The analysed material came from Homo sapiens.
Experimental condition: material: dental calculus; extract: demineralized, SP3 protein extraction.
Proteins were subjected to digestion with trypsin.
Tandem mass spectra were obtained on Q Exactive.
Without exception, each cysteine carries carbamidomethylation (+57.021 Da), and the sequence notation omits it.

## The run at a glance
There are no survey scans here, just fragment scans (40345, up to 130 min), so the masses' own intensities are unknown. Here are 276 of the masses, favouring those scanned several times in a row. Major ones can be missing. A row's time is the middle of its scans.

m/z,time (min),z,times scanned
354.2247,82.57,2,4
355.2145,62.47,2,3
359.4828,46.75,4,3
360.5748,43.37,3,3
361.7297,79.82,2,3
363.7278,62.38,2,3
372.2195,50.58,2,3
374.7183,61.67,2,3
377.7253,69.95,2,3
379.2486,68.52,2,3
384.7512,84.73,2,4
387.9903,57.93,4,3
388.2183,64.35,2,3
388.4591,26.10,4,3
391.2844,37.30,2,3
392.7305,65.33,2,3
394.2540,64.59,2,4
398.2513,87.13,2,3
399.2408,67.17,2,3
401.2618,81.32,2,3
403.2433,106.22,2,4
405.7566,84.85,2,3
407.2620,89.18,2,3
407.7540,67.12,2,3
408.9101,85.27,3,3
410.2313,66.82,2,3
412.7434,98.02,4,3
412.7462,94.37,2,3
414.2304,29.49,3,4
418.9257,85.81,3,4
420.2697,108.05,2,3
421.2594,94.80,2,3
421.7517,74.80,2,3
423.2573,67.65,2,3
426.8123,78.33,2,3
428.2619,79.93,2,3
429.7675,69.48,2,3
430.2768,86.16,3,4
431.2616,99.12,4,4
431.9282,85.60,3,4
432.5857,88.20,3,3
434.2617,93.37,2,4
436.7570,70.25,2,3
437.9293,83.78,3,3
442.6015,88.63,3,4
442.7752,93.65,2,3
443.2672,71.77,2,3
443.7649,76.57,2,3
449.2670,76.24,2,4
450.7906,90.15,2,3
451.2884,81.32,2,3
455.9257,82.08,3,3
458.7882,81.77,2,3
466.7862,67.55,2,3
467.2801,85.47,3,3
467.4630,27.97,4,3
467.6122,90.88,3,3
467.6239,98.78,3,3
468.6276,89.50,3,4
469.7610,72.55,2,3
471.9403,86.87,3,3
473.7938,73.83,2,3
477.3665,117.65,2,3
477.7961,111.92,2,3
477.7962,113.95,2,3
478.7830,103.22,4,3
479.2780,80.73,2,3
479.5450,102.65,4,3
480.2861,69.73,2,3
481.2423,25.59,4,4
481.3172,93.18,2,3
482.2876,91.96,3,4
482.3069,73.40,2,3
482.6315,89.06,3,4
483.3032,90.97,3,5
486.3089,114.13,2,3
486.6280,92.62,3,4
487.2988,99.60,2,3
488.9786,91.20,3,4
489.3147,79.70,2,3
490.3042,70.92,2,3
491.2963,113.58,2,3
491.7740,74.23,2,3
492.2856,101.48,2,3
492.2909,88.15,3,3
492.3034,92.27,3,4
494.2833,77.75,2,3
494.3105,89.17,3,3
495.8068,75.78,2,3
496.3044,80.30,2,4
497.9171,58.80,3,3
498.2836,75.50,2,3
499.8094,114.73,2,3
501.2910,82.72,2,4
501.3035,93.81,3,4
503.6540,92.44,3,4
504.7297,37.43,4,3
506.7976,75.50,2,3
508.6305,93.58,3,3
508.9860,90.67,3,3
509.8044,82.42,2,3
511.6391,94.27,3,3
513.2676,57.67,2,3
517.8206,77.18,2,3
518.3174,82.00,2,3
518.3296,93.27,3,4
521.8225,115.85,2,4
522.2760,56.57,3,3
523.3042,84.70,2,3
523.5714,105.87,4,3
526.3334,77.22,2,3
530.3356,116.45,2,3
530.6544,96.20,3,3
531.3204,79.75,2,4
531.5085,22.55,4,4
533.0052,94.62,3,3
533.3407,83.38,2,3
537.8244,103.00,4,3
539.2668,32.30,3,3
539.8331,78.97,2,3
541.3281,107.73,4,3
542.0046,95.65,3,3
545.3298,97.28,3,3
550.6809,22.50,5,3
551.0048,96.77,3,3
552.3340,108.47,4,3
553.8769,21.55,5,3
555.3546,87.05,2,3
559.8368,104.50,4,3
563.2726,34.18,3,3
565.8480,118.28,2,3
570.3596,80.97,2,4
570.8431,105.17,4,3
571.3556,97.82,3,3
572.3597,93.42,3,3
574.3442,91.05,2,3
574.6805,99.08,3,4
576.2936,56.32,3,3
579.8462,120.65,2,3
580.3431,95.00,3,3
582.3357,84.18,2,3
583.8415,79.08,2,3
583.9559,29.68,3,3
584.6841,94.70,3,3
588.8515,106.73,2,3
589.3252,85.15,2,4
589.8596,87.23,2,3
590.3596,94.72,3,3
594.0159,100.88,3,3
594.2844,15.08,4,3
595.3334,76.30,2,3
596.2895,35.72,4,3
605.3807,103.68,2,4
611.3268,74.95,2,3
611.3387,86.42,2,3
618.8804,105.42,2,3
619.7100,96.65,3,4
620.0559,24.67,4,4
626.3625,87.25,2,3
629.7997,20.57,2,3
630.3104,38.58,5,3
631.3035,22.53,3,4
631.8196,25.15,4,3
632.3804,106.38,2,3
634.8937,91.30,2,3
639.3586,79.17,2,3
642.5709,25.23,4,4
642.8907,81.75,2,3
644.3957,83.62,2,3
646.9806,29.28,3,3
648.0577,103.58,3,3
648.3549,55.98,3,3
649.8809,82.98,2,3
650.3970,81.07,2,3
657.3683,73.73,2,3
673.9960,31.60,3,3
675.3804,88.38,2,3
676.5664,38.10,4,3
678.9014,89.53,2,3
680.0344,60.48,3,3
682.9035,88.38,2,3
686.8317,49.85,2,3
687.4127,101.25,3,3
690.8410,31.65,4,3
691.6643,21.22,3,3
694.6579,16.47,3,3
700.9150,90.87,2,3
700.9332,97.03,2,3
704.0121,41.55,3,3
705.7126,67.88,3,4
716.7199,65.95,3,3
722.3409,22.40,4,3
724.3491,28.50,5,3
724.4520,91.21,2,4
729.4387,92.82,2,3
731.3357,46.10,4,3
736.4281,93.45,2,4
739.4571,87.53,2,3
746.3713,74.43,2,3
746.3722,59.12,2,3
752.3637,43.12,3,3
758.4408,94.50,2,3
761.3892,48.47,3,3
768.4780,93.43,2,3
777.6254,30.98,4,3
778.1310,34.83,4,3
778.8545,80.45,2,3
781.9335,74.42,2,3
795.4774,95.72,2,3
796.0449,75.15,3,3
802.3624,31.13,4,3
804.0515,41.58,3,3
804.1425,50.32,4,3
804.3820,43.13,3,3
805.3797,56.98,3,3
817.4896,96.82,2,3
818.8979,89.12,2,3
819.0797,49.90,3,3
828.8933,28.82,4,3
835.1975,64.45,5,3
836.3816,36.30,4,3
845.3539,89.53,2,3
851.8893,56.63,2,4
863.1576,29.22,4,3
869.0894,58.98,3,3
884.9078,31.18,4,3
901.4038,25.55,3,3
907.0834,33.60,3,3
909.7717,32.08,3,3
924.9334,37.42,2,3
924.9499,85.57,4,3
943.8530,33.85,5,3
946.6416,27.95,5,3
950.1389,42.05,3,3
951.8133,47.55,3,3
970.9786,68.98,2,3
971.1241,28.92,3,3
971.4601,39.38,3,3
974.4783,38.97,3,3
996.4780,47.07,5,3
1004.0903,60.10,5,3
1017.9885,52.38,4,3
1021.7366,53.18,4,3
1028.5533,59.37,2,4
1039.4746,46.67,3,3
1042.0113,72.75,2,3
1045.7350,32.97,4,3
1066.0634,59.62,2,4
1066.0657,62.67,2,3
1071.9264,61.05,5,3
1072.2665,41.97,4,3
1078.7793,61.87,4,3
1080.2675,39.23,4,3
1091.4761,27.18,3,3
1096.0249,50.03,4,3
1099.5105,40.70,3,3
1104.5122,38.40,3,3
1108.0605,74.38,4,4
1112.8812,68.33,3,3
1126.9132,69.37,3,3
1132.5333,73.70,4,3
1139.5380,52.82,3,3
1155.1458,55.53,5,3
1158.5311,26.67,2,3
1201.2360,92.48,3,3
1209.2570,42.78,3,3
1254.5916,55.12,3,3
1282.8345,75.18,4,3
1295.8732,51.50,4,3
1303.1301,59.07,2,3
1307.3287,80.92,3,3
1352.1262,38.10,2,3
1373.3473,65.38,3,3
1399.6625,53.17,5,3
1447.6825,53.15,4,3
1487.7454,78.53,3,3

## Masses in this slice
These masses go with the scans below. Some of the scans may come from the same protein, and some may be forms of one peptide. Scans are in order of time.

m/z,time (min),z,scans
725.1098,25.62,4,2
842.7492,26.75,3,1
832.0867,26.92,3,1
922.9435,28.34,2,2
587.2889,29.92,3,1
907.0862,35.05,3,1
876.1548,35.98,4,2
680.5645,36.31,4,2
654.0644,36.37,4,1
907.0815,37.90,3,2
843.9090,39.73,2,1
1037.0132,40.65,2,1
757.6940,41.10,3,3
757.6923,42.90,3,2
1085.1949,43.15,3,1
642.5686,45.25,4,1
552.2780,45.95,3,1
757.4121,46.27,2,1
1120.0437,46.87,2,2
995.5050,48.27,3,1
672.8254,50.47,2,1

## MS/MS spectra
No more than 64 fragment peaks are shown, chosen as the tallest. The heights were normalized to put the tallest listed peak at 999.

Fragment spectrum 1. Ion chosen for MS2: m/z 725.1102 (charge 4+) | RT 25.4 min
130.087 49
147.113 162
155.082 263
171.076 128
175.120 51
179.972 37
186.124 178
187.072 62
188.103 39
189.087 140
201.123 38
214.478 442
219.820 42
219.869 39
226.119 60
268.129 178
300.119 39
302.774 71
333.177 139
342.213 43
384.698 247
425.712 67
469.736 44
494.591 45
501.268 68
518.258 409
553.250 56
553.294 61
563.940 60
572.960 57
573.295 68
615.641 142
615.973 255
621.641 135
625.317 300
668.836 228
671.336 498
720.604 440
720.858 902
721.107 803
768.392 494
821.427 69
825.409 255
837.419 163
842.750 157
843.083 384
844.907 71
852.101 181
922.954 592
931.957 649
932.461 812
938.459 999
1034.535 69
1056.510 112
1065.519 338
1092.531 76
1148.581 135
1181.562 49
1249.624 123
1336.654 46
Annotation: {"y1+": 147.113, "y3+": 333.177, "y5+": 501.268, "y7+": 671.336, "y8+": 768.392, "y8++": 384.698, "y9+": 825.409, "y10+": 938.459, "y10++": 469.736, "y11++": 518.258, "y12+": 1092.531, "y27+++": 842.750, "b2+": 187.072, "b20++": 931.957, "b20+++": 621.641, "b23++": 1065.519, "y1-NH3+": 130.087, "b9-H2O++": 425.712, "b18-H2O++": 844.907, "b20-H2O++": 922.954, "b23-H2O++": 1056.510, "parent-H2O++++": 720.604, "parent-NH3++++": 720.858, "internal-GP": 155.082, "internal-P(+15.99)G": 171.076, "internal-GK": 186.124, "internal-GPA": 226.119, "internal-GPP(+15.99)": 268.129, "internal-P(+15.99)GE": 300.119, "parent-NH3++++ 13C": 721.107, "y27+++ 13C": 843.083, "b20++ 13C": 932.461}
Proposed sequence: EGGKGPRGETGPAGRP(+15.99)GEVGPP(+15.99)GPP(+15.99)GPAGEK - very low, 35%

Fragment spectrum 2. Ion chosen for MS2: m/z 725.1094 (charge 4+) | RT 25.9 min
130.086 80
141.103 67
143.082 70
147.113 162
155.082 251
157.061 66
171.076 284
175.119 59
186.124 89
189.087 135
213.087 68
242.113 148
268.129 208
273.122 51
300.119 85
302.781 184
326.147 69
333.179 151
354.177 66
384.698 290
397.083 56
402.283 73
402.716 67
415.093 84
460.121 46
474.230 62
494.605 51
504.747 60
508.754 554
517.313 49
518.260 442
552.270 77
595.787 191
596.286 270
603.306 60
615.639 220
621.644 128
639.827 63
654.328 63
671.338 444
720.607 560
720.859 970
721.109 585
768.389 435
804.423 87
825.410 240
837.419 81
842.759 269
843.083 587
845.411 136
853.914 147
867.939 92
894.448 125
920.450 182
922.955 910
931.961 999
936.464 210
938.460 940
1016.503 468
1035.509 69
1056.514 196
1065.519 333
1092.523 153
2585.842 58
Annotation: {"y1+": 147.113, "y3+": 333.179, "y7+": 671.338, "y8+": 768.389, "y8++": 384.698, "y9+": 825.410, "y10+": 938.460, "y11+": 1035.509, "y11++": 518.260, "y12+": 1092.523, "y20++": 936.464, "y27+++": 842.759, "b18++": 853.914, "b20++": 931.961, "b20+++": 621.644, "b23++": 1065.519, "y1-NH3+": 130.086, "y10-H2O+": 920.450, "b4-H2O+": 354.177, "b11-H2O++": 504.747, "b18-NH3++": 845.411, "b19-H2O++": 894.448, "b20-H2O++": 922.955, "b23-H2O++": 1056.514, "parent-H2O++++": 720.607, "parent-NH3++++": 720.859, "internal-P(+15.99)G-CO": 143.082, "internal-GP": 155.082, "internal-P(+15.99)G": 171.076, "internal-GK": 186.124, "internal-GPP(+15.99)": 268.129, "internal-P(+15.99)GE": 300.119, "parent-NH3++++ 13C": 721.109}
Proposed sequence: EGGKGPRGETGPAGRP(+15.99)GEVGPP(+15.99)GPP(+15.99)GPAGEK - very low, 35%

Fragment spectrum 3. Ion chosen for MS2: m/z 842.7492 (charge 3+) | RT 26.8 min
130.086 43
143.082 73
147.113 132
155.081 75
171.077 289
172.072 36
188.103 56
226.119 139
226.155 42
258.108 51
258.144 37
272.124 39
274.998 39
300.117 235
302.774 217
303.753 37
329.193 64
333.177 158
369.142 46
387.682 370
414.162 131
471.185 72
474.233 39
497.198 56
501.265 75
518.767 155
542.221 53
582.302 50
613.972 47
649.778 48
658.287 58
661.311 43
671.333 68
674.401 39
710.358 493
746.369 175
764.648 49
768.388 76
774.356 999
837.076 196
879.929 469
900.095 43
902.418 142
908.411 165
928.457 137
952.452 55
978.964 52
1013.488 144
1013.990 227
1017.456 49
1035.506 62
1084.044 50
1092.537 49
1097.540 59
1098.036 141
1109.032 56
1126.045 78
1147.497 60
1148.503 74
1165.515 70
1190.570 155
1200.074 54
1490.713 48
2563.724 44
Annotation: {"y1+": 147.113, "y3+": 333.177, "y5+": 501.265, "y7+": 671.333, "y8+": 768.388, "y11+": 1035.506, "y12+": 1092.537, "y16+": 1490.713, "b2+": 155.081, "b11++": 518.767, "b16++": 746.369, "b19++": 879.929, "b20++": 928.457, "b22++": 1013.488, "b24++": 1097.540, "b25++": 1126.045, "b26++": 1190.570, "y1-NH3+": 130.086, "y2-H2O+": 258.144, "parent-NH3+++": 837.076, "internal-GPA": 226.119, "internal-AGE": 258.108, "internal-P(+15.99)GE": 300.117, "b22++ 13C": 1013.990, "b24++ 13C": 1098.036}
Proposed sequence: GPRGETGPAGRP(+15.99)GEVGPP(+15.99)GPP(+15.99)GPAGEK - very low, 35%

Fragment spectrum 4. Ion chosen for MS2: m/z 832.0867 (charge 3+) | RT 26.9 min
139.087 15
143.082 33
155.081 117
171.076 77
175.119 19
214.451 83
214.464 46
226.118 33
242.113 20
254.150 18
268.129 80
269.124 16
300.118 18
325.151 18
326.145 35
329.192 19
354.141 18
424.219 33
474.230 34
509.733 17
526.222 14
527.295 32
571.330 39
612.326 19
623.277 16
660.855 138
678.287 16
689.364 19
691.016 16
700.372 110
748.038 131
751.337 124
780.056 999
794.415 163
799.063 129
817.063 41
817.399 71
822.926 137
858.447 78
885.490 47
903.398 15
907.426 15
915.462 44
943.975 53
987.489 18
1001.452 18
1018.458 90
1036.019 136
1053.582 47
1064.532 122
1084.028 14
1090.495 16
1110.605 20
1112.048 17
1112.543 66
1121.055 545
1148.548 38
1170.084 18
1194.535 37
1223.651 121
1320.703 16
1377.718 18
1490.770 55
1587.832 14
Annotation: {"y1+": 175.119, "y3+": 329.192, "y6+": 571.330, "y7+": 700.372, "y9+": 885.490, "y11+": 1053.582, "y11++": 527.295, "y12+": 1110.605, "y13+": 1223.651, "y13++": 612.326, "y14+": 1320.703, "y14++": 660.855, "y15+": 1377.718, "y15++": 689.364, "y16+": 1490.770, "y17+": 1587.832, "y17++": 794.415, "y18++": 822.926, "y19++": 858.447, "y20++": 915.462, "y21++": 943.975, "y22++": 987.489, "y23++": 1036.019, "y24++": 1064.532, "y25++": 1121.055, "y26+++": 780.056, "y27+++": 799.063, "b3+": 254.150, "b5+": 424.219, "b11+": 907.426, "b26++": 1112.048, "y25-NH3++": 1112.543, "b2-H2O+": 139.087, "internal-P(+15.99)G-CO": 143.082, "internal-GP": 155.081, "internal-P(+15.99)G": 171.076, "internal-AGP": 226.118, "internal-GPS": 242.113, "internal-GPP(+15.99)": 268.129, "internal-GPP(+15.99)G": 325.151, "internal-P(+15.99)GPSGN": 526.222}
Proposed sequence: VGPP(+15.99)GPSGNAGPP(+15.99)GPP(+15.99)GPAGKEGGKGPR - fairly high, 90%

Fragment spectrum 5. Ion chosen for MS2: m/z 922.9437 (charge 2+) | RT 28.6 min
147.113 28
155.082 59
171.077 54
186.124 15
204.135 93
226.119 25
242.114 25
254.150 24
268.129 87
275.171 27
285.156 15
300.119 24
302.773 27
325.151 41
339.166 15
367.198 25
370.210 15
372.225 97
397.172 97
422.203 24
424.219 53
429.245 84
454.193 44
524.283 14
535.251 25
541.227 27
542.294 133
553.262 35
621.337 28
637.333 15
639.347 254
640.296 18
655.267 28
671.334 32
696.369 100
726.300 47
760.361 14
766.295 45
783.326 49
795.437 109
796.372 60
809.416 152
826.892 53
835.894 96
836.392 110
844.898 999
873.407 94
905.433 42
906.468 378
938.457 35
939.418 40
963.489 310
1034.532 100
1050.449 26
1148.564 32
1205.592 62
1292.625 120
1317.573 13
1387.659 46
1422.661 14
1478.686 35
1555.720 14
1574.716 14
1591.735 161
Annotation: no ion series assigned
Proposed sequence: unknown

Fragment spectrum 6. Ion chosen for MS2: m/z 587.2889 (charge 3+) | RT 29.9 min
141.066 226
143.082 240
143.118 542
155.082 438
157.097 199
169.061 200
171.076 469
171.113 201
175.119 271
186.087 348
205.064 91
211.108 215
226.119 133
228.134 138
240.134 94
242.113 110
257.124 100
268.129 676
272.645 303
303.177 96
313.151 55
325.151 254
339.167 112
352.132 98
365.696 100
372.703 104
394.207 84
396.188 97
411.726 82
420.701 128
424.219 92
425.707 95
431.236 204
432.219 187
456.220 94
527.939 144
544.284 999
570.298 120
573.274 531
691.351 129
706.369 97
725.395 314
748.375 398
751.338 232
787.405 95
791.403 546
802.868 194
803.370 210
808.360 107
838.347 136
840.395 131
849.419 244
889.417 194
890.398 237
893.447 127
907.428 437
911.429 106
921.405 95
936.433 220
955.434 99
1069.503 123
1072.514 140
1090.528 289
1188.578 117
Annotation: no ion series assigned
Proposed sequence: no peptide assigned

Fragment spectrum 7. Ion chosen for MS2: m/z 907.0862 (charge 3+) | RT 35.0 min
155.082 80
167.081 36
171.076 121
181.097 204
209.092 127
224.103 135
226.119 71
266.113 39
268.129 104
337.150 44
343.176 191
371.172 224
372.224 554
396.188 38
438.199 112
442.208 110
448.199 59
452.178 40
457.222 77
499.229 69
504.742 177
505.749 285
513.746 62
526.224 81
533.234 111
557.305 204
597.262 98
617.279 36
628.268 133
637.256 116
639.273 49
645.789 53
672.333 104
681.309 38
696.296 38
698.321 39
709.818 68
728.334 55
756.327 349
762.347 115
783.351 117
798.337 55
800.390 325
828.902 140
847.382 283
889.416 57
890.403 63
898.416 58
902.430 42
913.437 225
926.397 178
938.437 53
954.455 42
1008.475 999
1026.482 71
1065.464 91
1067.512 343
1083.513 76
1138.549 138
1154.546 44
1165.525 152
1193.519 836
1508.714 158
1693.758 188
Annotation: {"y4+": 372.224, "y6+": 557.305, "y7+": 672.333, "y9+": 800.390, "y10+": 913.437, "y10++": 457.222, "y11+": 1026.482, "y11++": 513.746, "y12+": 1083.513, "y13+": 1154.546, "b8+": 756.327, "b10+": 926.397, "b13+": 1193.519, "b13++": 597.262, "b14++": 645.789, "b15++": 681.309, "b16++": 709.818, "b17++": 783.351, "b19+": 1693.758, "b19++": 847.382, "y11-H2O+": 1008.475, "y11-H2O++": 504.742, "y17-H2O+": 1508.714, "b3-H2O+": 224.103, "a8+": 728.334, "a13+": 1165.525, "internal-GP": 155.082, "internal-P(+15.99)G": 171.076, "internal-QP": 226.119, "internal-P(+15.99)GP": 268.129, "internal-P(+15.99)GPAG": 396.188, "internal-P(+15.99)GPP(+15.99)G": 438.199, "internal-P(+15.99)GDR": 442.208, "internal-P(+15.99)GDRG": 499.229, "internal-P(+15.99)GDRGE": 628.268}
Proposed sequence: GAP(+15.99)GDRGEP(+15.99)GPP(+15.99)GPAGFAGP(+15.99)P(+15.99)GADGQPGAK - very low, 35%

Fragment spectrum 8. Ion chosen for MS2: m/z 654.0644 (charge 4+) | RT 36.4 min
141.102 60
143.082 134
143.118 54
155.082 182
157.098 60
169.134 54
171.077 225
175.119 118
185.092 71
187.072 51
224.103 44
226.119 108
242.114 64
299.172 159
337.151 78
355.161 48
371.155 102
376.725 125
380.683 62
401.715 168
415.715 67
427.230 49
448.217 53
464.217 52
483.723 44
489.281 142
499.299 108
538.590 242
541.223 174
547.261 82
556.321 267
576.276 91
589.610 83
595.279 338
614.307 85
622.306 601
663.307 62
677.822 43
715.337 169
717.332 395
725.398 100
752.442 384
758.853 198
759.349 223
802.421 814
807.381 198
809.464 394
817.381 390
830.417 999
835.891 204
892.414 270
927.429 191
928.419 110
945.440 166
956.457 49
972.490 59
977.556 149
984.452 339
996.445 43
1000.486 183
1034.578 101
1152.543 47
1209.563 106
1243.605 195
Annotation: {"y1+": 175.119, "y4+": 448.217, "y6+": 576.276, "y7+": 663.307, "y8++": 380.683, "y9+": 817.381, "y10+": 945.440, "y13+": 1243.605, "y13++": 622.306, "y15++": 715.337, "y16++": 758.853, "y17++": 807.381, "y17+++": 538.590, "y18++": 835.891, "y19++": 892.414, "y19+++": 595.279, "b2+": 187.072, "b5+": 547.261, "b7+": 717.332, "b8+": 830.417, "b8++": 415.715, "b10+": 1000.486, "y10-NH3+": 928.419, "y10-H2O++": 464.217, "y14-H2O++": 677.822, "a8+": 802.421, "a10+": 972.490, "internal-P(+15.99)G-CO": 143.082, "internal-GP": 155.082, "internal-PS-CO": 157.098, "internal-P(+15.99)G": 171.077, "internal-PS": 185.092, "internal-GPS-H2O": 224.103, "internal-GPS": 242.114, "internal-P(+15.99)GK": 299.172, "internal-P(+15.99)GPS": 355.161, "internal-PSGE": 371.155, "internal-P(+15.99)GKQ": 427.230, "internal-P(+15.99)GPSGE": 541.223, "y16++ 13C": 759.349}
Proposed sequence: GERGFP(+15.99)GLP(+15.99)GPSGEP(+15.99)GKQGPSGASGER - medium, 75%

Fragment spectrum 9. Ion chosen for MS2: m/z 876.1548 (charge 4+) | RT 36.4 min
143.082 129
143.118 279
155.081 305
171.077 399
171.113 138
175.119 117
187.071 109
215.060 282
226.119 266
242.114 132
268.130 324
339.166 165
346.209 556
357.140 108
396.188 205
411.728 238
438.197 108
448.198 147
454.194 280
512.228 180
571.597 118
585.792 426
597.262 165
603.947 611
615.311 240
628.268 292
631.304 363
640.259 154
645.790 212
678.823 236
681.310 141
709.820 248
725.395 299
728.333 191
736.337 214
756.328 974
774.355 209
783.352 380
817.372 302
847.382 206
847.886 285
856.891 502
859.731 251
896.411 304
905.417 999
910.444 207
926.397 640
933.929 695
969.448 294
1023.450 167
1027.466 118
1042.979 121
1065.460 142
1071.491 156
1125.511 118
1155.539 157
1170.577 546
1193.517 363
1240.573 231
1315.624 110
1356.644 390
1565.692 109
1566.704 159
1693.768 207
Annotation: {"y4+": 346.209, "y7+": 631.304, "y9+": 817.372, "y13+": 1170.577, "y13++": 585.792, "b3+": 242.114, "b8+": 756.328, "b10+": 926.397, "b11+": 1023.450, "b11++": 512.228, "b13+": 1193.517, "b13++": 597.262, "b14++": 645.790, "b15++": 681.310, "b16++": 709.820, "b17+": 1565.692, "b17++": 783.352, "b19+": 1693.768, "b19++": 847.382, "y19-NH3++": 847.886, "y20-NH3++": 896.411, "b17-H2O++": 774.355, "b24-NH3++": 1065.460, "a8+": 728.333, "internal-P(+15.99)G-CO": 143.082, "internal-GP": 155.081, "internal-P(+15.99)G": 171.077, "internal-GE": 187.071, "internal-QP": 226.119, "internal-P(+15.99)GP": 268.130, "internal-P(+15.99)GPA": 339.166, "internal-AP(+15.99)GD": 357.140, "internal-P(+15.99)GPAG": 396.188, "internal-P(+15.99)GPP(+15.99)G": 438.197, "internal-PP(+15.99)GAD": 454.194, "internal-P(+15.99)GDRGE": 628.268, "b17+ 13C": 1566.704}
Proposed sequence: GAP(+15.99)GDRGEP(+15.99)GPP(+15.99)GPAGFAGPP(+15.99)GADGQPGAKGEP(+15.99)GDAGAK - very low, 35%

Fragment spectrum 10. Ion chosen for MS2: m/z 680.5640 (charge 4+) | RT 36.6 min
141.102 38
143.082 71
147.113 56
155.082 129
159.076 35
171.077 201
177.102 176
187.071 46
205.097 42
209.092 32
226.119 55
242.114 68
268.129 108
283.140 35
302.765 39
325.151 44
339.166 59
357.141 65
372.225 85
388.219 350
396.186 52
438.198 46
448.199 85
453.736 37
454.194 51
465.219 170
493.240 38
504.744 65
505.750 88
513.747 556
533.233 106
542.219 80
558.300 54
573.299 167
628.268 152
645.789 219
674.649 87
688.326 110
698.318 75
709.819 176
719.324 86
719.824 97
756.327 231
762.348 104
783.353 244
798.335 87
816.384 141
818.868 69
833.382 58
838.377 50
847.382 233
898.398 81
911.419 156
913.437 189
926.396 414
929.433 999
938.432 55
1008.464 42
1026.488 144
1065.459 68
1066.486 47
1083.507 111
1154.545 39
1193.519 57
Annotation: {"y1+": 147.113, "y4+": 388.219, "y6+": 573.299, "y7+": 688.326, "y9+": 816.384, "y10+": 929.433, "y10++": 465.219, "y11+": 1026.488, "y11++": 513.747, "y12+": 1083.507, "y13+": 1154.545, "b3+": 242.114, "b8+": 756.327, "b10+": 926.396, "b13+": 1193.519, "b14++": 645.789, "b16++": 709.819, "b17++": 783.353, "b18++": 818.868, "b19++": 847.382, "y10-H2O+": 911.419, "y11-H2O++": 504.744, "y12-NH3+": 1066.486, "b19-H2O++": 838.377, "b24-NH3++": 1065.459, "a10+": 898.398, "internal-P(+15.99)G-CO": 143.082, "internal-GP": 155.082, "internal-GE-CO": 159.076, "internal-P(+15.99)G": 171.077, "internal-GF-CO": 177.102, "internal-GE": 187.071, "internal-GF": 205.097, "internal-GPA": 226.119, "internal-P(+15.99)GP": 268.129, "internal-GPAG": 283.140, "internal-GPP(+15.99)G": 325.151, "internal-P(+15.99)GPA": 339.166, "internal-AP(+15.99)GD": 357.141, "internal-P(+15.99)GPAG": 396.186, "internal-P(+15.99)GPP(+15.99)G": 438.198, "internal-PP(+15.99)GAD": 454.194, "internal-PP(+15.99)GPAG": 493.240, "internal-P(+15.99)GADGQ": 542.219, "internal-P(+15.99)GDRGE": 628.268}
Proposed sequence: GAP(+15.99)GDRGEP(+15.99)GPP(+15.99)GPAGFAGPP(+15.99)GADGQP(+15.99)GAK - low, 55%

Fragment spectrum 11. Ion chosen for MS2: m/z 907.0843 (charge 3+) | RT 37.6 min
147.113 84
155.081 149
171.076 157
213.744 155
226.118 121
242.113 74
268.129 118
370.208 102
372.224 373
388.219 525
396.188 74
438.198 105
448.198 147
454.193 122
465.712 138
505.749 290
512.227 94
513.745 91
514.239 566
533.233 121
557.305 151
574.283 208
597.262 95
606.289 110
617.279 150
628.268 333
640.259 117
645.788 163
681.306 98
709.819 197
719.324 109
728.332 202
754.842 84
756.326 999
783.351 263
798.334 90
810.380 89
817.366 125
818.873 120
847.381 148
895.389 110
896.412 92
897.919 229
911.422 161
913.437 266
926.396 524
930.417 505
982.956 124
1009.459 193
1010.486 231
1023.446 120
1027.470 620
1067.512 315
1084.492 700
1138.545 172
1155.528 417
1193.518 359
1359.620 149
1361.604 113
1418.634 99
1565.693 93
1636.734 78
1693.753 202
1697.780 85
Annotation: {"y1+": 147.113, "y4+": 372.224, "y6+": 557.305, "y10+": 913.437, "y11++": 513.745, "b3+": 242.113, "b8+": 756.326, "b10+": 926.396, "b11+": 1023.446, "b11++": 512.227, "b13+": 1193.518, "b13++": 597.262, "b14++": 645.788, "b15+": 1361.604, "b15++": 681.306, "b16+": 1418.634, "b16++": 709.819, "b17+": 1565.693, "b17++": 783.351, "b18+": 1636.734, "b18++": 818.873, "b19+": 1693.753, "b19++": 847.381, "y10-NH3+": 896.412, "y11-NH3+": 1009.459, "b20-NH3++": 895.389, "a8+": 728.332, "internal-GPA": 226.118, "internal-P(+15.99)GP": 268.129, "internal-P(+15.99)GPAG": 396.188, "internal-P(+15.99)GPP(+15.99)G": 438.198, "internal-P(+15.99)GDRGE": 628.268}
Proposed sequence: GAP(+15.99)GDRGEP(+15.99)GPP(+15.99)GPAGFAGP(+15.99)P(+15.99)GADGQPGAK - low, 50%; GAP(+15.99)GDRGEP(+15.99)GPP(+15.99)GPAGFAGP(+15.99)PGADGQP(+15.99)GAK - very low, 10%; GAP(+15.99)GDRGEP(+15.99)GPP(+15.99)GPAGFAGPP(+15.99)GADGQP(+15.99)GAK - very low, 5%
Localization is not certain.

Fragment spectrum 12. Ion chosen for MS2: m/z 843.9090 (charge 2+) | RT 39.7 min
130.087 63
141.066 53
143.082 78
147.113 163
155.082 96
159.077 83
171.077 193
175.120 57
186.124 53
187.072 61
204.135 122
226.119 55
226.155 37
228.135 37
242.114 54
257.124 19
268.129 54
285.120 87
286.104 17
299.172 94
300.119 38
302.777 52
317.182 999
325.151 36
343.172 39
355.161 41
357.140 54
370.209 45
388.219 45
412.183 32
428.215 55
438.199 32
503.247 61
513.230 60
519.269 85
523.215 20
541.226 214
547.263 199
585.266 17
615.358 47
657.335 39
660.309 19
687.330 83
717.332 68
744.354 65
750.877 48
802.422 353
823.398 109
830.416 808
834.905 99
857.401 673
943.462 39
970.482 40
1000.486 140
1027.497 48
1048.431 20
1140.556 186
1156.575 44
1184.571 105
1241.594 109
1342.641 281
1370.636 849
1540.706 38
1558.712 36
Annotation: {"y1+": 147.113, "y2+": 204.135, "y3+": 317.182, "y5+": 503.247, "y7+": 687.330, "y8+": 744.354, "y9+": 857.401, "y10+": 970.482, "y12+": 1140.556, "y15++": 750.877, "b2+": 187.072, "b3+": 343.172, "b5+": 547.263, "b6+": 660.309, "b7+": 717.332, "b8+": 830.416, "b9+": 943.462, "b10+": 1000.486, "b12+": 1184.571, "b13+": 1241.594, "b14+": 1370.636, "b16+": 1540.706, "y1-NH3+": 130.087, "y2-H2O+": 186.124, "y3-H2O+": 299.172, "y4-H2O+": 428.215, "a2+": 159.077, "a5+": 519.269, "a8+": 802.422, "a12+": 1156.575, "a14+": 1342.641, "parent-H2O++": 834.905, "internal-P(+15.99)G-CO": 143.082, "internal-GP": 155.082, "internal-P(+15.99)G": 171.077, "internal-GPS": 242.114, "internal-P(+15.99)GP": 268.129, "internal-GEP(+15.99)": 300.119, "internal-P(+15.99)GPS": 355.161, "internal-GEP(+15.99)G": 357.140, "internal-P(+15.99)GPSG": 412.183, "internal-P(+15.99)GPSGE": 541.226}
Proposed sequence: GERGFP(+15.99)GLP(+15.99)GPSGEP(+15.99)GK - fairly high, 90%

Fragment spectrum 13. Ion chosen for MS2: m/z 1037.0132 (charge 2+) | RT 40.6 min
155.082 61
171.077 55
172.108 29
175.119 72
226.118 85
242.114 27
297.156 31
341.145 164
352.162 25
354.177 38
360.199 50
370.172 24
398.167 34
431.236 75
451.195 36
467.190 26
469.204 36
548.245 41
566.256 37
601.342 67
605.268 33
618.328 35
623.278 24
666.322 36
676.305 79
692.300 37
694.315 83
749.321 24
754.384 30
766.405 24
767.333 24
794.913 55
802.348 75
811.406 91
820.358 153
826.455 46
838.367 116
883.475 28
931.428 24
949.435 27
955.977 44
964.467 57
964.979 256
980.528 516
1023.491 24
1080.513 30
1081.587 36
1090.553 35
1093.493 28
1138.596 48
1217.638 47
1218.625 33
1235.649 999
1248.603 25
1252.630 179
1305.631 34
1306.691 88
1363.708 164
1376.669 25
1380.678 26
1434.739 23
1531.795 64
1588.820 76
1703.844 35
Annotation: {"y1+": 175.119, "y3+": 360.199, "y4+": 431.236, "y6+": 601.342, "y8+": 826.455, "y9+": 883.475, "y10+": 980.528, "y12+": 1138.596, "y13+": 1235.649, "y13++": 618.328, "y14+": 1306.691, "y15+": 1363.708, "y16+": 1434.739, "y17+": 1531.795, "y17++": 766.405, "y18+": 1588.820, "y18++": 794.913, "y19+": 1703.844, "y22++": 964.979, "b3+": 242.114, "b5+": 370.172, "b10+": 767.333, "b11+": 838.367, "b14+": 1093.493, "y13-H2O+": 1217.638, "y13-NH3+": 1218.625, "y22-H2O++": 955.977, "b5-H2O+": 352.162, "b6-H2O+": 467.190, "b9-H2O+": 692.300, "b10-H2O+": 749.321, "b11-H2O+": 820.358, "internal-PG": 155.082, "internal-PQ": 226.118, "internal-PAGA": 297.156, "internal-PGAD": 341.145, "internal-PGADG": 398.167}
Proposed sequence: GSPGADGPAGAPGTPGPQGIAGQR - high, 99%

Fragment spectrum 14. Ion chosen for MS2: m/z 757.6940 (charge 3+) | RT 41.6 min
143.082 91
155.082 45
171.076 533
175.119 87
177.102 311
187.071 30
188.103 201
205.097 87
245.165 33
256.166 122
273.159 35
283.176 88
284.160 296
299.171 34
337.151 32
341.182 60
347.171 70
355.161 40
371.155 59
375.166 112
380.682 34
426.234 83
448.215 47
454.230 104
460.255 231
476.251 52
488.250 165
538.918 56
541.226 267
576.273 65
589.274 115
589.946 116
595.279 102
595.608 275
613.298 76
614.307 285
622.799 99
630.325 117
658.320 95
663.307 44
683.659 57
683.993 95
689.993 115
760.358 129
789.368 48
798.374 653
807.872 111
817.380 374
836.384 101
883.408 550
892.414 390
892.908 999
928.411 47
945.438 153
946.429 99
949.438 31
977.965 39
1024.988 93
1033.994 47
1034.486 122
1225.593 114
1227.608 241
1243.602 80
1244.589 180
Annotation: {"y1+": 175.119, "y4+": 448.215, "y6+": 576.273, "y7+": 663.307, "y8+": 760.358, "y8++": 380.682, "y9+": 817.380, "y10+": 945.438, "y13+": 1227.608, "y13++": 614.307, "y19++": 892.414, "y22++": 1033.994, "b2+": 205.097, "b4+": 375.166, "b5+": 488.250, "b7+": 658.320, "y10-NH3+": 928.411, "y17-H2O++": 798.374, "y19-H2O++": 883.408, "y22-H2O++": 1024.988, "a2+": 177.102, "a4+": 347.171, "a5+": 460.255, "a7+": 630.325, "internal-P(+15.99)G-CO": 143.082, "internal-PG": 155.082, "internal-P(+15.99)G": 171.076, "internal-GE": 187.071, "internal-PGK": 283.176, "internal-P(+15.99)GL": 284.160, "internal-GLP(+15.99)G": 341.182, "internal-P(+15.99)GP(+15.99)S": 371.155, "internal-P(+15.99)GLP(+15.99)G": 454.230, "internal-P(+15.99)SGEPG": 541.226}
Proposed sequence: GFP(+15.99)GLP(+15.99)GP(+15.99)SGEPGKQGPSGASGER - low, 55%; GFP(+15.99)GLP(+15.99)GPSGEP(+15.99)GKQGPSGASGER - very low, 15%
Localization is not certain.

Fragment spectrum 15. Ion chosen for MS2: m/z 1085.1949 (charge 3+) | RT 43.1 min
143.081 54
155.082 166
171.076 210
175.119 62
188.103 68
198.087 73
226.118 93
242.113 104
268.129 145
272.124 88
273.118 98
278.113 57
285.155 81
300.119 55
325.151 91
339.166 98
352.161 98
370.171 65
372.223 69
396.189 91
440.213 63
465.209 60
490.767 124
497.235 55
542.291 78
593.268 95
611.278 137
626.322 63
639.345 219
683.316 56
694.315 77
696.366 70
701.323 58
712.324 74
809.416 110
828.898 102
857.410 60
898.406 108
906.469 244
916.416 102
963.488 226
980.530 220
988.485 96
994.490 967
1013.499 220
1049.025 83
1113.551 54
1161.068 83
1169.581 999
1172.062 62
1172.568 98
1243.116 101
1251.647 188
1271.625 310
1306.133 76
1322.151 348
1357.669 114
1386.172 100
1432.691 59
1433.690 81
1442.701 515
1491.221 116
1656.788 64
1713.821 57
Annotation: {"y4+": 372.223, "y6+": 542.291, "y7+": 639.345, "y8+": 696.366, "y9+": 809.416, "y10+": 906.469, "y11+": 963.488, "y19+": 1656.788, "y19++": 828.898, "y20+": 1713.821, "y20++": 857.410, "y23++": 1013.499, "y24++": 1049.025, "y27++": 1169.581, "y28++": 1243.116, "y29++": 1271.625, "y30++": 1322.151, "y31++": 1357.669, "y32++": 1386.172, "y33++": 1442.701, "y34++": 1491.221, "b4+": 273.118, "b5+": 370.171, "b8+": 611.278, "b9+": 712.324, "b11+": 916.416, "y27-NH3++": 1161.068, "y33-H2O++": 1433.690, "b3-H2O+": 198.087, "b5-H2O+": 352.161, "b6-H2O+": 465.209, "b8-H2O+": 593.268, "b9-H2O+": 694.315, "b11-H2O+": 898.406, "a3+": 188.103, "internal-AA": 143.081, "internal-GP": 155.082, "internal-P(+15.99)G": 171.076, "internal-AGP": 226.118, "internal-P(+15.99)GA": 242.113, "internal-GPP(+15.99)": 268.129, "internal-GPP(+15.99)G": 325.151, "internal-AGPP(+15.99)": 339.166, "internal-P(+15.99)GPAG": 396.189, "internal-PP(+15.99)GAT": 440.213, "internal-PP(+15.99)GATG": 497.235}
Proposed sequence: GSAGPP(+15.99)GATGFP(+15.99)GAAGRVGPP(+15.99)GPSGNAGPP(+15.99)GPP(+15.99)GPAGK - medium, 65%

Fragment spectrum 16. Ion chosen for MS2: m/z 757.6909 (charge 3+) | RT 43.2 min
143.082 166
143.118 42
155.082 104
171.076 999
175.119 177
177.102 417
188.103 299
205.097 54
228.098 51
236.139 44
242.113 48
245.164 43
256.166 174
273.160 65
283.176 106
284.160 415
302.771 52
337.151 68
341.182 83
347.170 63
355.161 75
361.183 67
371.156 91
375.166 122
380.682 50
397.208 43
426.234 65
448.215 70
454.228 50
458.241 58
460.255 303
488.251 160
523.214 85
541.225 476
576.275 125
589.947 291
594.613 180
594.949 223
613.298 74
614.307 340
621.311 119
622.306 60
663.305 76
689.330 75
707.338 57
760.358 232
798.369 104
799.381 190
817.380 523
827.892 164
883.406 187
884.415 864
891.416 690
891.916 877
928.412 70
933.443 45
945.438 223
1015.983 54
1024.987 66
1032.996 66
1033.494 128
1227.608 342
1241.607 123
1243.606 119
Annotation: no ion series assigned
Proposed sequence: no peptide assigned

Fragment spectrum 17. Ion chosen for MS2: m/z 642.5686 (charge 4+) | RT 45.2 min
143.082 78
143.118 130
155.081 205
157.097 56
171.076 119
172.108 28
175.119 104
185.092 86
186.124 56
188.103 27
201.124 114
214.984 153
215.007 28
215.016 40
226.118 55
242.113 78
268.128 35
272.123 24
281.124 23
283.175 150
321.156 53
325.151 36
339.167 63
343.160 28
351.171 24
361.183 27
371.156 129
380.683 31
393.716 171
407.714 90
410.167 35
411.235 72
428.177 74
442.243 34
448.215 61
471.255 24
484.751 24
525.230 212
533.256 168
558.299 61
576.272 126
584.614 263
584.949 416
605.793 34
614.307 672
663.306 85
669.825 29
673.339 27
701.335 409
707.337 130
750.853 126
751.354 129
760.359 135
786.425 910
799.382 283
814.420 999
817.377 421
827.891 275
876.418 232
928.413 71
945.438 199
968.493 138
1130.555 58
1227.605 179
Annotation: {"y1+": 175.119, "y3+": 361.183, "y4+": 448.215, "y6+": 576.272, "y7+": 663.306, "y8+": 760.359, "y8++": 380.683, "y9+": 817.377, "y10+": 945.438, "y12+": 1130.555, "y13+": 1227.605, "y13++": 614.307, "y15++": 707.337, "y16++": 750.853, "y17++": 799.382, "y17+++": 533.256, "y18++": 827.891, "y19++": 876.418, "y19+++": 584.614, "b7+": 701.335, "b7++": 351.171, "b8+": 814.420, "b8++": 407.714, "b10+": 968.493, "b10++": 484.751, "b14++": 669.825, "y10-NH3+": 928.413, "y13-NH3++": 605.793, "a7+": 673.339, "a8+": 786.425, "internal-PG": 155.081, "internal-PS-CO": 157.097, "internal-PS": 185.092, "internal-GK": 186.124, "internal-GPS": 242.113, "internal-PGK": 283.175, "internal-PGPS": 339.167, "internal-PSGE": 371.156, "internal-PGKQ": 411.235, "internal-PGPSGE": 525.230, "y19+++ 13C": 584.949, "y16++ 13C": 751.354}
Proposed sequence: GERGFPGLPGPSGEPGKQGPSGASGER via the M+2 peak - high, 99%

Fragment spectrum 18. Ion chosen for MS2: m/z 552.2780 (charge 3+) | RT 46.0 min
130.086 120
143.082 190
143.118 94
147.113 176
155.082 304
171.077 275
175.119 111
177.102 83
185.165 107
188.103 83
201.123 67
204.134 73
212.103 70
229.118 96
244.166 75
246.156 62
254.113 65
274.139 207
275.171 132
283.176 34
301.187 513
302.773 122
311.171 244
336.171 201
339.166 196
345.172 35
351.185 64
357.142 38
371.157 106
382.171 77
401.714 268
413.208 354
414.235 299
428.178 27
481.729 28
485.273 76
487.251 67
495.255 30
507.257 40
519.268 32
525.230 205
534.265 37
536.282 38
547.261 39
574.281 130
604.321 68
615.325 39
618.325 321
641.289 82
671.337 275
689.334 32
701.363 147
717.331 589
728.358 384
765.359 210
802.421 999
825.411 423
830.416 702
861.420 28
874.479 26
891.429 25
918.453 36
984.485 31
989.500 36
Against scan 12, the neutral mass is about 31.99 Da lighter. The peaks in common include that scan's b5+, b7+, b8+, y1+ and y2+. Shifted by that mass: scan 12's y9+ to 825.411.
Annotation: {"y1+": 147.113, "y2+": 204.134, "y3+": 301.187, "y5+": 487.251, "y6+": 574.281, "y7+": 671.337, "y7++": 336.171, "y8+": 728.358, "y9+": 825.411, "y9++": 413.208, "b5+": 547.261, "b7+": 717.331, "b8+": 830.416, "b10+": 984.485, "y1-NH3+": 130.086, "y3-H2O+": 283.176, "a5+": 519.268, "a7+": 689.334, "a8+": 802.421, "internal-P(+15.99)G-CO": 143.082, "internal-PG": 155.082, "internal-P(+15.99)G": 171.077, "internal-PGPS": 339.166, "internal-PSGE": 371.157, "internal-PGPSGE": 525.230}
Proposed sequence: GERGFP(+15.99)GLPGPSGEPGK - medium, 75%

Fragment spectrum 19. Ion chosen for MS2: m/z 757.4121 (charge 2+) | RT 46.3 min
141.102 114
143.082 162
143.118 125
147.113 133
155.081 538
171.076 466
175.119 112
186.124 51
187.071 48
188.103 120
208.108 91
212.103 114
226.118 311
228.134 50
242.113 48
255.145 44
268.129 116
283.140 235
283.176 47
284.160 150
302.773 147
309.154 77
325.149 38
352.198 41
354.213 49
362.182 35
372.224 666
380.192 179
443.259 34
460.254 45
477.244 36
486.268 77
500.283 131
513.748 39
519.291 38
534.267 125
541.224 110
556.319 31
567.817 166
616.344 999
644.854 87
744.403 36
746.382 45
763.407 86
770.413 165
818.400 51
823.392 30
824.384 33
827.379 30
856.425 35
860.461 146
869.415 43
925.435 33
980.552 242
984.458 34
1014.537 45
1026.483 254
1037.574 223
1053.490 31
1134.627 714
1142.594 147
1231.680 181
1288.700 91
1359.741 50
Annotation: {"y1+": 147.113, "y4+": 372.224, "y5+": 443.259, "y6+": 500.283, "y9+": 770.413, "y11+": 980.552, "y12+": 1037.574, "y12++": 519.291, "y13+": 1134.627, "y13++": 567.817, "y14+": 1231.680, "y14++": 616.344, "y15+": 1288.700, "y15++": 644.854, "y16+": 1359.741, "b2+": 155.081, "b3+": 226.118, "b4+": 283.140, "b5+": 380.192, "b6+": 477.244, "b7+": 534.267, "b9+": 744.403, "b12+": 1014.537, "b14+": 1142.594, "y4-H2O+": 354.213, "b3-H2O+": 208.108, "b5-H2O+": 362.182, "a4+": 255.145, "a5+": 352.198, "internal-VGA": 228.134, "internal-GPPG": 309.154}
Proposed sequence: GPAGPPGPIGNVGAPGAK - high, 99%

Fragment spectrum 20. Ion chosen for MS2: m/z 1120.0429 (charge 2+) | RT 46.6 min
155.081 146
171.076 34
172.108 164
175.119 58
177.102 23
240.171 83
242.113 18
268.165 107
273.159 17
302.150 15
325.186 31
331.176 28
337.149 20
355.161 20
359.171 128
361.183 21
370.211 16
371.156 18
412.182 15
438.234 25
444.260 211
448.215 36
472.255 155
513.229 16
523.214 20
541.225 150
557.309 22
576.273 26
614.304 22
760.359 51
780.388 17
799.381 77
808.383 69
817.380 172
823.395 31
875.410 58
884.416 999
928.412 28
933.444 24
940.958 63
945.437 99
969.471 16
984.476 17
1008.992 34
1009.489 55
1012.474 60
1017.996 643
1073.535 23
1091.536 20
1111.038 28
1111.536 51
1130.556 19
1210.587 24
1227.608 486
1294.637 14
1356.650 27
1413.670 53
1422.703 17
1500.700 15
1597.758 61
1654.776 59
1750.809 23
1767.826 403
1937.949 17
Annotation: {"y1+": 175.119, "y3+": 361.183, "y4+": 448.215, "y6+": 576.273, "y8+": 760.359, "y9+": 817.380, "y10+": 945.437, "y11+": 1073.535, "y12+": 1130.556, "y13+": 1227.608, "y13++": 614.304, "y14+": 1356.650, "y15+": 1413.670, "y16+": 1500.700, "y17+": 1597.758, "y17++": 799.381, "y18+": 1654.776, "y19+": 1767.826, "y19++": 884.416, "y20++": 940.958, "y21++": 969.471, "y22++": 1017.996, "y23++": 1091.536, "b3+": 302.150, "b4+": 359.171, "b5+": 472.255, "b11+": 1012.474, "b14+": 1294.637, "b15+": 1422.703, "y10-NH3+": 928.412, "y13-NH3+": 1210.587, "y19-NH3+": 1750.809, "y19-H2O++": 875.410, "y22-H2O++": 1008.992, "y22-NH3++": 1009.489, "b18-H2O++": 823.395, "a2+": 177.102, "a4+": 331.176, "a5+": 444.260, "a11+": 984.476, "parent-H2O++": 1111.038, "parent-NH3++": 1111.536, "internal-PG": 155.081, "internal-P(+15.99)G": 171.076, "internal-GPS": 242.113, "internal-PGL": 268.165, "internal-P(+15.99)GPS": 355.161, "internal-PSGE": 371.156, "internal-P(+15.99)GPSG": 412.182, "internal-PGLP(+15.99)G": 438.234, "internal-P(+15.99)GPSGE": 541.225}
Proposed sequence: GFPGLP(+15.99)GPSGEPGKQGPSGASGER - fairly high, 90%

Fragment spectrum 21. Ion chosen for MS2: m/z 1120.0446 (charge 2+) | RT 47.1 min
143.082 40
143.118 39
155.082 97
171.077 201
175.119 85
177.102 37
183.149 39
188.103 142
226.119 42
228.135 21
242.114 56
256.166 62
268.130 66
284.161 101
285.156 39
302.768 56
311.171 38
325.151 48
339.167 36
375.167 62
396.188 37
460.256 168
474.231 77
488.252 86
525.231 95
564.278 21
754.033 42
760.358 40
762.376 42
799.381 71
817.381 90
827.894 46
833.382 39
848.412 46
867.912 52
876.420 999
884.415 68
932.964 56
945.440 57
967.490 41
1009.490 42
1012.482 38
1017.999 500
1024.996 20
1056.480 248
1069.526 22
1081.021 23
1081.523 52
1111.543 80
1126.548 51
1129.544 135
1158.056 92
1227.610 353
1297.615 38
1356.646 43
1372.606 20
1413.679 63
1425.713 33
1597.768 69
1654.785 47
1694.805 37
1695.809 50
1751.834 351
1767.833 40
Same precursor as scan 20. A modification may sit on another residue here, which would move the fragments between the two sites. The peaks in common include that scan's y10+, y13+, y14+, y15+, y17+, y17++, y18+ and y22++.
Annotation: {"y1+": 175.119, "y8+": 760.358, "y9+": 817.381, "y10+": 945.440, "y13+": 1227.610, "y14+": 1356.646, "y15+": 1413.679, "y17+": 1597.768, "y17++": 799.381, "y18+": 1654.785, "y18++": 827.894, "y19+": 1751.834, "y19++": 876.420, "y20++": 932.964, "y22++": 1017.999, "b4+": 375.167, "b5+": 488.252, "b11+": 1012.482, "y19-NH3++": 867.912, "y22-NH3++": 1009.490, "a2+": 177.102, "a5+": 460.256, "internal-P(+15.99)G-CO": 143.082, "internal-PG": 155.082, "internal-P(+15.99)G": 171.077, "internal-GPS": 242.114, "internal-P(+15.99)GL": 284.161, "internal-PGPS": 339.167, "internal-PGPSG": 396.188, "internal-PGPSGE": 525.231}
Proposed sequence: GFP(+15.99)GLPGPSGEPGKQGPSGASGER - medium, 75%

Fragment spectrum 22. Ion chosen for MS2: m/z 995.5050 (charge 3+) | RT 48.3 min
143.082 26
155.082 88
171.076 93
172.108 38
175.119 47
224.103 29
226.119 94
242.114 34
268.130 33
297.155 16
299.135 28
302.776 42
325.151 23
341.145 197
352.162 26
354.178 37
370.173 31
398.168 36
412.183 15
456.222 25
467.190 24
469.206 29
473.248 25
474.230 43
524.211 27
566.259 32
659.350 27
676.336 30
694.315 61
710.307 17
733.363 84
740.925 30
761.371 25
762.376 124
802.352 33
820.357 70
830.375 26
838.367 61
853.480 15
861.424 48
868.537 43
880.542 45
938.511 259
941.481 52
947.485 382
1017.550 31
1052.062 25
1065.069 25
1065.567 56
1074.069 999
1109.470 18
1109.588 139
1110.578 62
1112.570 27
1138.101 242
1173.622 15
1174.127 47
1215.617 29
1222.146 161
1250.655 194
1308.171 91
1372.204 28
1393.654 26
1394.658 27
Annotation: {"y1+": 175.119, "y4+": 473.248, "y15++": 740.925, "y17++": 853.480, "y19++": 938.511, "y21++": 1017.550, "y22++": 1074.069, "y23++": 1109.588, "y24++": 1138.101, "y25++": 1173.622, "y26++": 1222.146, "y27++": 1250.655, "y28++": 1308.171, "y30++": 1372.204, "y31+++": 947.485, "b3+": 242.114, "b4+": 299.135, "b5+": 370.173, "b9+": 710.307, "b11+": 838.367, "y4-NH3+": 456.222, "y22-H2O++": 1065.069, "y22-NH3++": 1065.567, "b3-H2O+": 224.103, "b5-H2O+": 352.162, "b6-H2O+": 467.190, "b7-H2O+": 524.211, "b11-H2O+": 820.357, "internal-P(+15.99)G-CO": 143.082, "internal-PG": 155.082, "internal-P(+15.99)G": 171.076, "internal-PQ": 226.119, "internal-P(+15.99)GP": 268.130, "internal-PAGA": 297.155, "internal-PGAD": 341.145, "internal-PGADG": 398.168}
Proposed sequence: GSPGADGPAGAP(+15.99)GTP(+15.99)GPQGIAGQRGVVGLP(+15.99)GQR - low, 40%

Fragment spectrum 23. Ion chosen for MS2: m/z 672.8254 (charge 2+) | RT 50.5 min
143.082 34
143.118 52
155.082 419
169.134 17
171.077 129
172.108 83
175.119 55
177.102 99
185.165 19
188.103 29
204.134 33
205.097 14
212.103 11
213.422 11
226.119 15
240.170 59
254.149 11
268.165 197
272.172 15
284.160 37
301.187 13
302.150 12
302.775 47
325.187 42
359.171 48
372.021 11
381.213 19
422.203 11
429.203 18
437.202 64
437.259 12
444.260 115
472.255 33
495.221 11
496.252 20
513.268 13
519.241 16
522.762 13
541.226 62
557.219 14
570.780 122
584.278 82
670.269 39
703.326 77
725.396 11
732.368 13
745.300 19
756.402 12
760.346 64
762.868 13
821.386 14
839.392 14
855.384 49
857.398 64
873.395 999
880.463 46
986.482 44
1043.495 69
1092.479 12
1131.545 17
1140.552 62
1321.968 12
Against scan 12, this peptide measures about 342.17 Da lighter. Recurring here: scan 12's y2+ and y12+. Moved by the same mass: that scan's b5+ to 205.097 (b2+ here).
Annotation: {"y2+": 204.134, "y7+": 703.326, "y8+": 760.346, "y9+": 873.395, "y9++": 437.202, "y10+": 986.482, "y11+": 1043.495, "y12+": 1140.552, "y12++": 570.780, "b2+": 205.097, "b3+": 302.150, "b4+": 359.171, "b5+": 472.255, "y9-H2O+": 855.384, "a2+": 177.102, "a5+": 444.260, "internal-P(+15.99)G-CO": 143.082, "internal-PG": 155.082, "internal-P(+15.99)G": 171.077, "internal-PGL": 268.165, "internal-GLP(+15.99)": 284.160, "internal-PGLP(+15.99)": 381.213, "internal-P(+15.99)GP(+15.99)SGE": 557.219}
Proposed sequence: GFPGLP(+15.99)GP(+15.99)SGEP(+15.99)GK - medium, 75%

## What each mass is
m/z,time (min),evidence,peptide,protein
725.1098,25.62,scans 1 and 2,EGGKGPRGETGPAGRP(+15.99)GEVGPP(+15.99)GPP(+15.99)GPAGEK (only a guess),"COL1A1, if the peptide is right"
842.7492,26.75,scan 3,GPRGETGPAGRP(+15.99)GEVGPP(+15.99)GPP(+15.99)GPAGEK (only a guess),"COL1A1, if the peptide is right"
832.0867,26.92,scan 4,VGPP(+15.99)GPSGNAGPP(+15.99)GPP(+15.99)GPAGKEGGKGPR,COL1A1
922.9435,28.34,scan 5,unlabelled,-
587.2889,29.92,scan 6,unlabelled,-
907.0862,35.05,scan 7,GAP(+15.99)GDRGEP(+15.99)GPP(+15.99)GPAGFAGP(+15.99)P(+15.99)GADGQPGAK (only a guess),"COL1A1, if the peptide is right"
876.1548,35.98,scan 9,GAP(+15.99)GDRGEP(+15.99)GPP(+15.99)GPAGFAGPP(+15.99)GADGQPGAKGEP(+15.99)GDAGAK (only a guess),"COL1A1, if the peptide is right"
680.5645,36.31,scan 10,GAP(+15.99)GDRGEP(+15.99)GPP(+15.99)GPAGFAGPP(+15.99)GADGQP(+15.99)GAK (uncertain),"COL1A1, if the peptide is right"
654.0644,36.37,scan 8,GERGFP(+15.99)GLP(+15.99)GPSGEP(+15.99)GKQGPSGASGER (uncertain),"COL1A1, if the peptide is right"
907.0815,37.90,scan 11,GAP(+15.99)GDRGEP(+15.99)GPP(+15.99)GPAGFAGP(+15.99)P(+15.99)GADGQPGAK (uncertain),"COL1A1, if the peptide is right"
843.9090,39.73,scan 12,GERGFP(+15.99)GLP(+15.99)GPSGEP(+15.99)GK,COL1A1 (or a close relative)
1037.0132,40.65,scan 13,GSPGADGPAGAPGTPGPQGIAGQR,COL1A1
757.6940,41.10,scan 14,GFP(+15.99)GLP(+15.99)GP(+15.99)SGEPGKQGPSGASGER (uncertain),"COL1A1, if the peptide is right"
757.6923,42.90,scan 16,unlabelled,-
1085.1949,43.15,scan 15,GSAGPP(+15.99)GATGFP(+15.99)GAAGRVGPP(+15.99)GPSGNAGPP(+15.99)GPP(+15.99)GPAGK (uncertain),"COL1A1, if the peptide is right"
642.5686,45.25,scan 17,GERGFPGLPGPSGEPGKQGPSGASGER via the M+2 peak,COL1A1
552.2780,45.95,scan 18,GERGFP(+15.99)GLPGPSGEPGK (uncertain),"COL1A1 (or a close relative), if the peptide is right"
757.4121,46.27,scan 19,GPAGPPGPIGNVGAPGAK,COL1A1
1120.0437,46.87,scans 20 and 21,GFPGLP(+15.99)GPSGEPGKQGPSGASGER,COL1A1
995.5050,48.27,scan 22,GSPGADGPAGAP(+15.99)GTP(+15.99)GPQGIAGQRGVVGLP(+15.99)GQR (only a guess),"COL1A1, if the peptide is right"
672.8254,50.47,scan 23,GFPGLP(+15.99)GP(+15.99)SGEP(+15.99)GK (uncertain),"COL1A1 (or a close relative), if the peptide is right"

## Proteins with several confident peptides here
- Scans 4, 12, 13, 17, 19 and 20: 6 peptides of Collagen alpha-1(I) chain (COL1A1, P02452). These scans cover residues 845-862, 883-910, 935-958 and 968-994 of its 1464 residues. 1 of the peptides could also come from a close relative. Scans 1, 2, 3, 7, 8, 9, 10, 11, 14, 15, 18, 21, 22 and 23 may belong here too.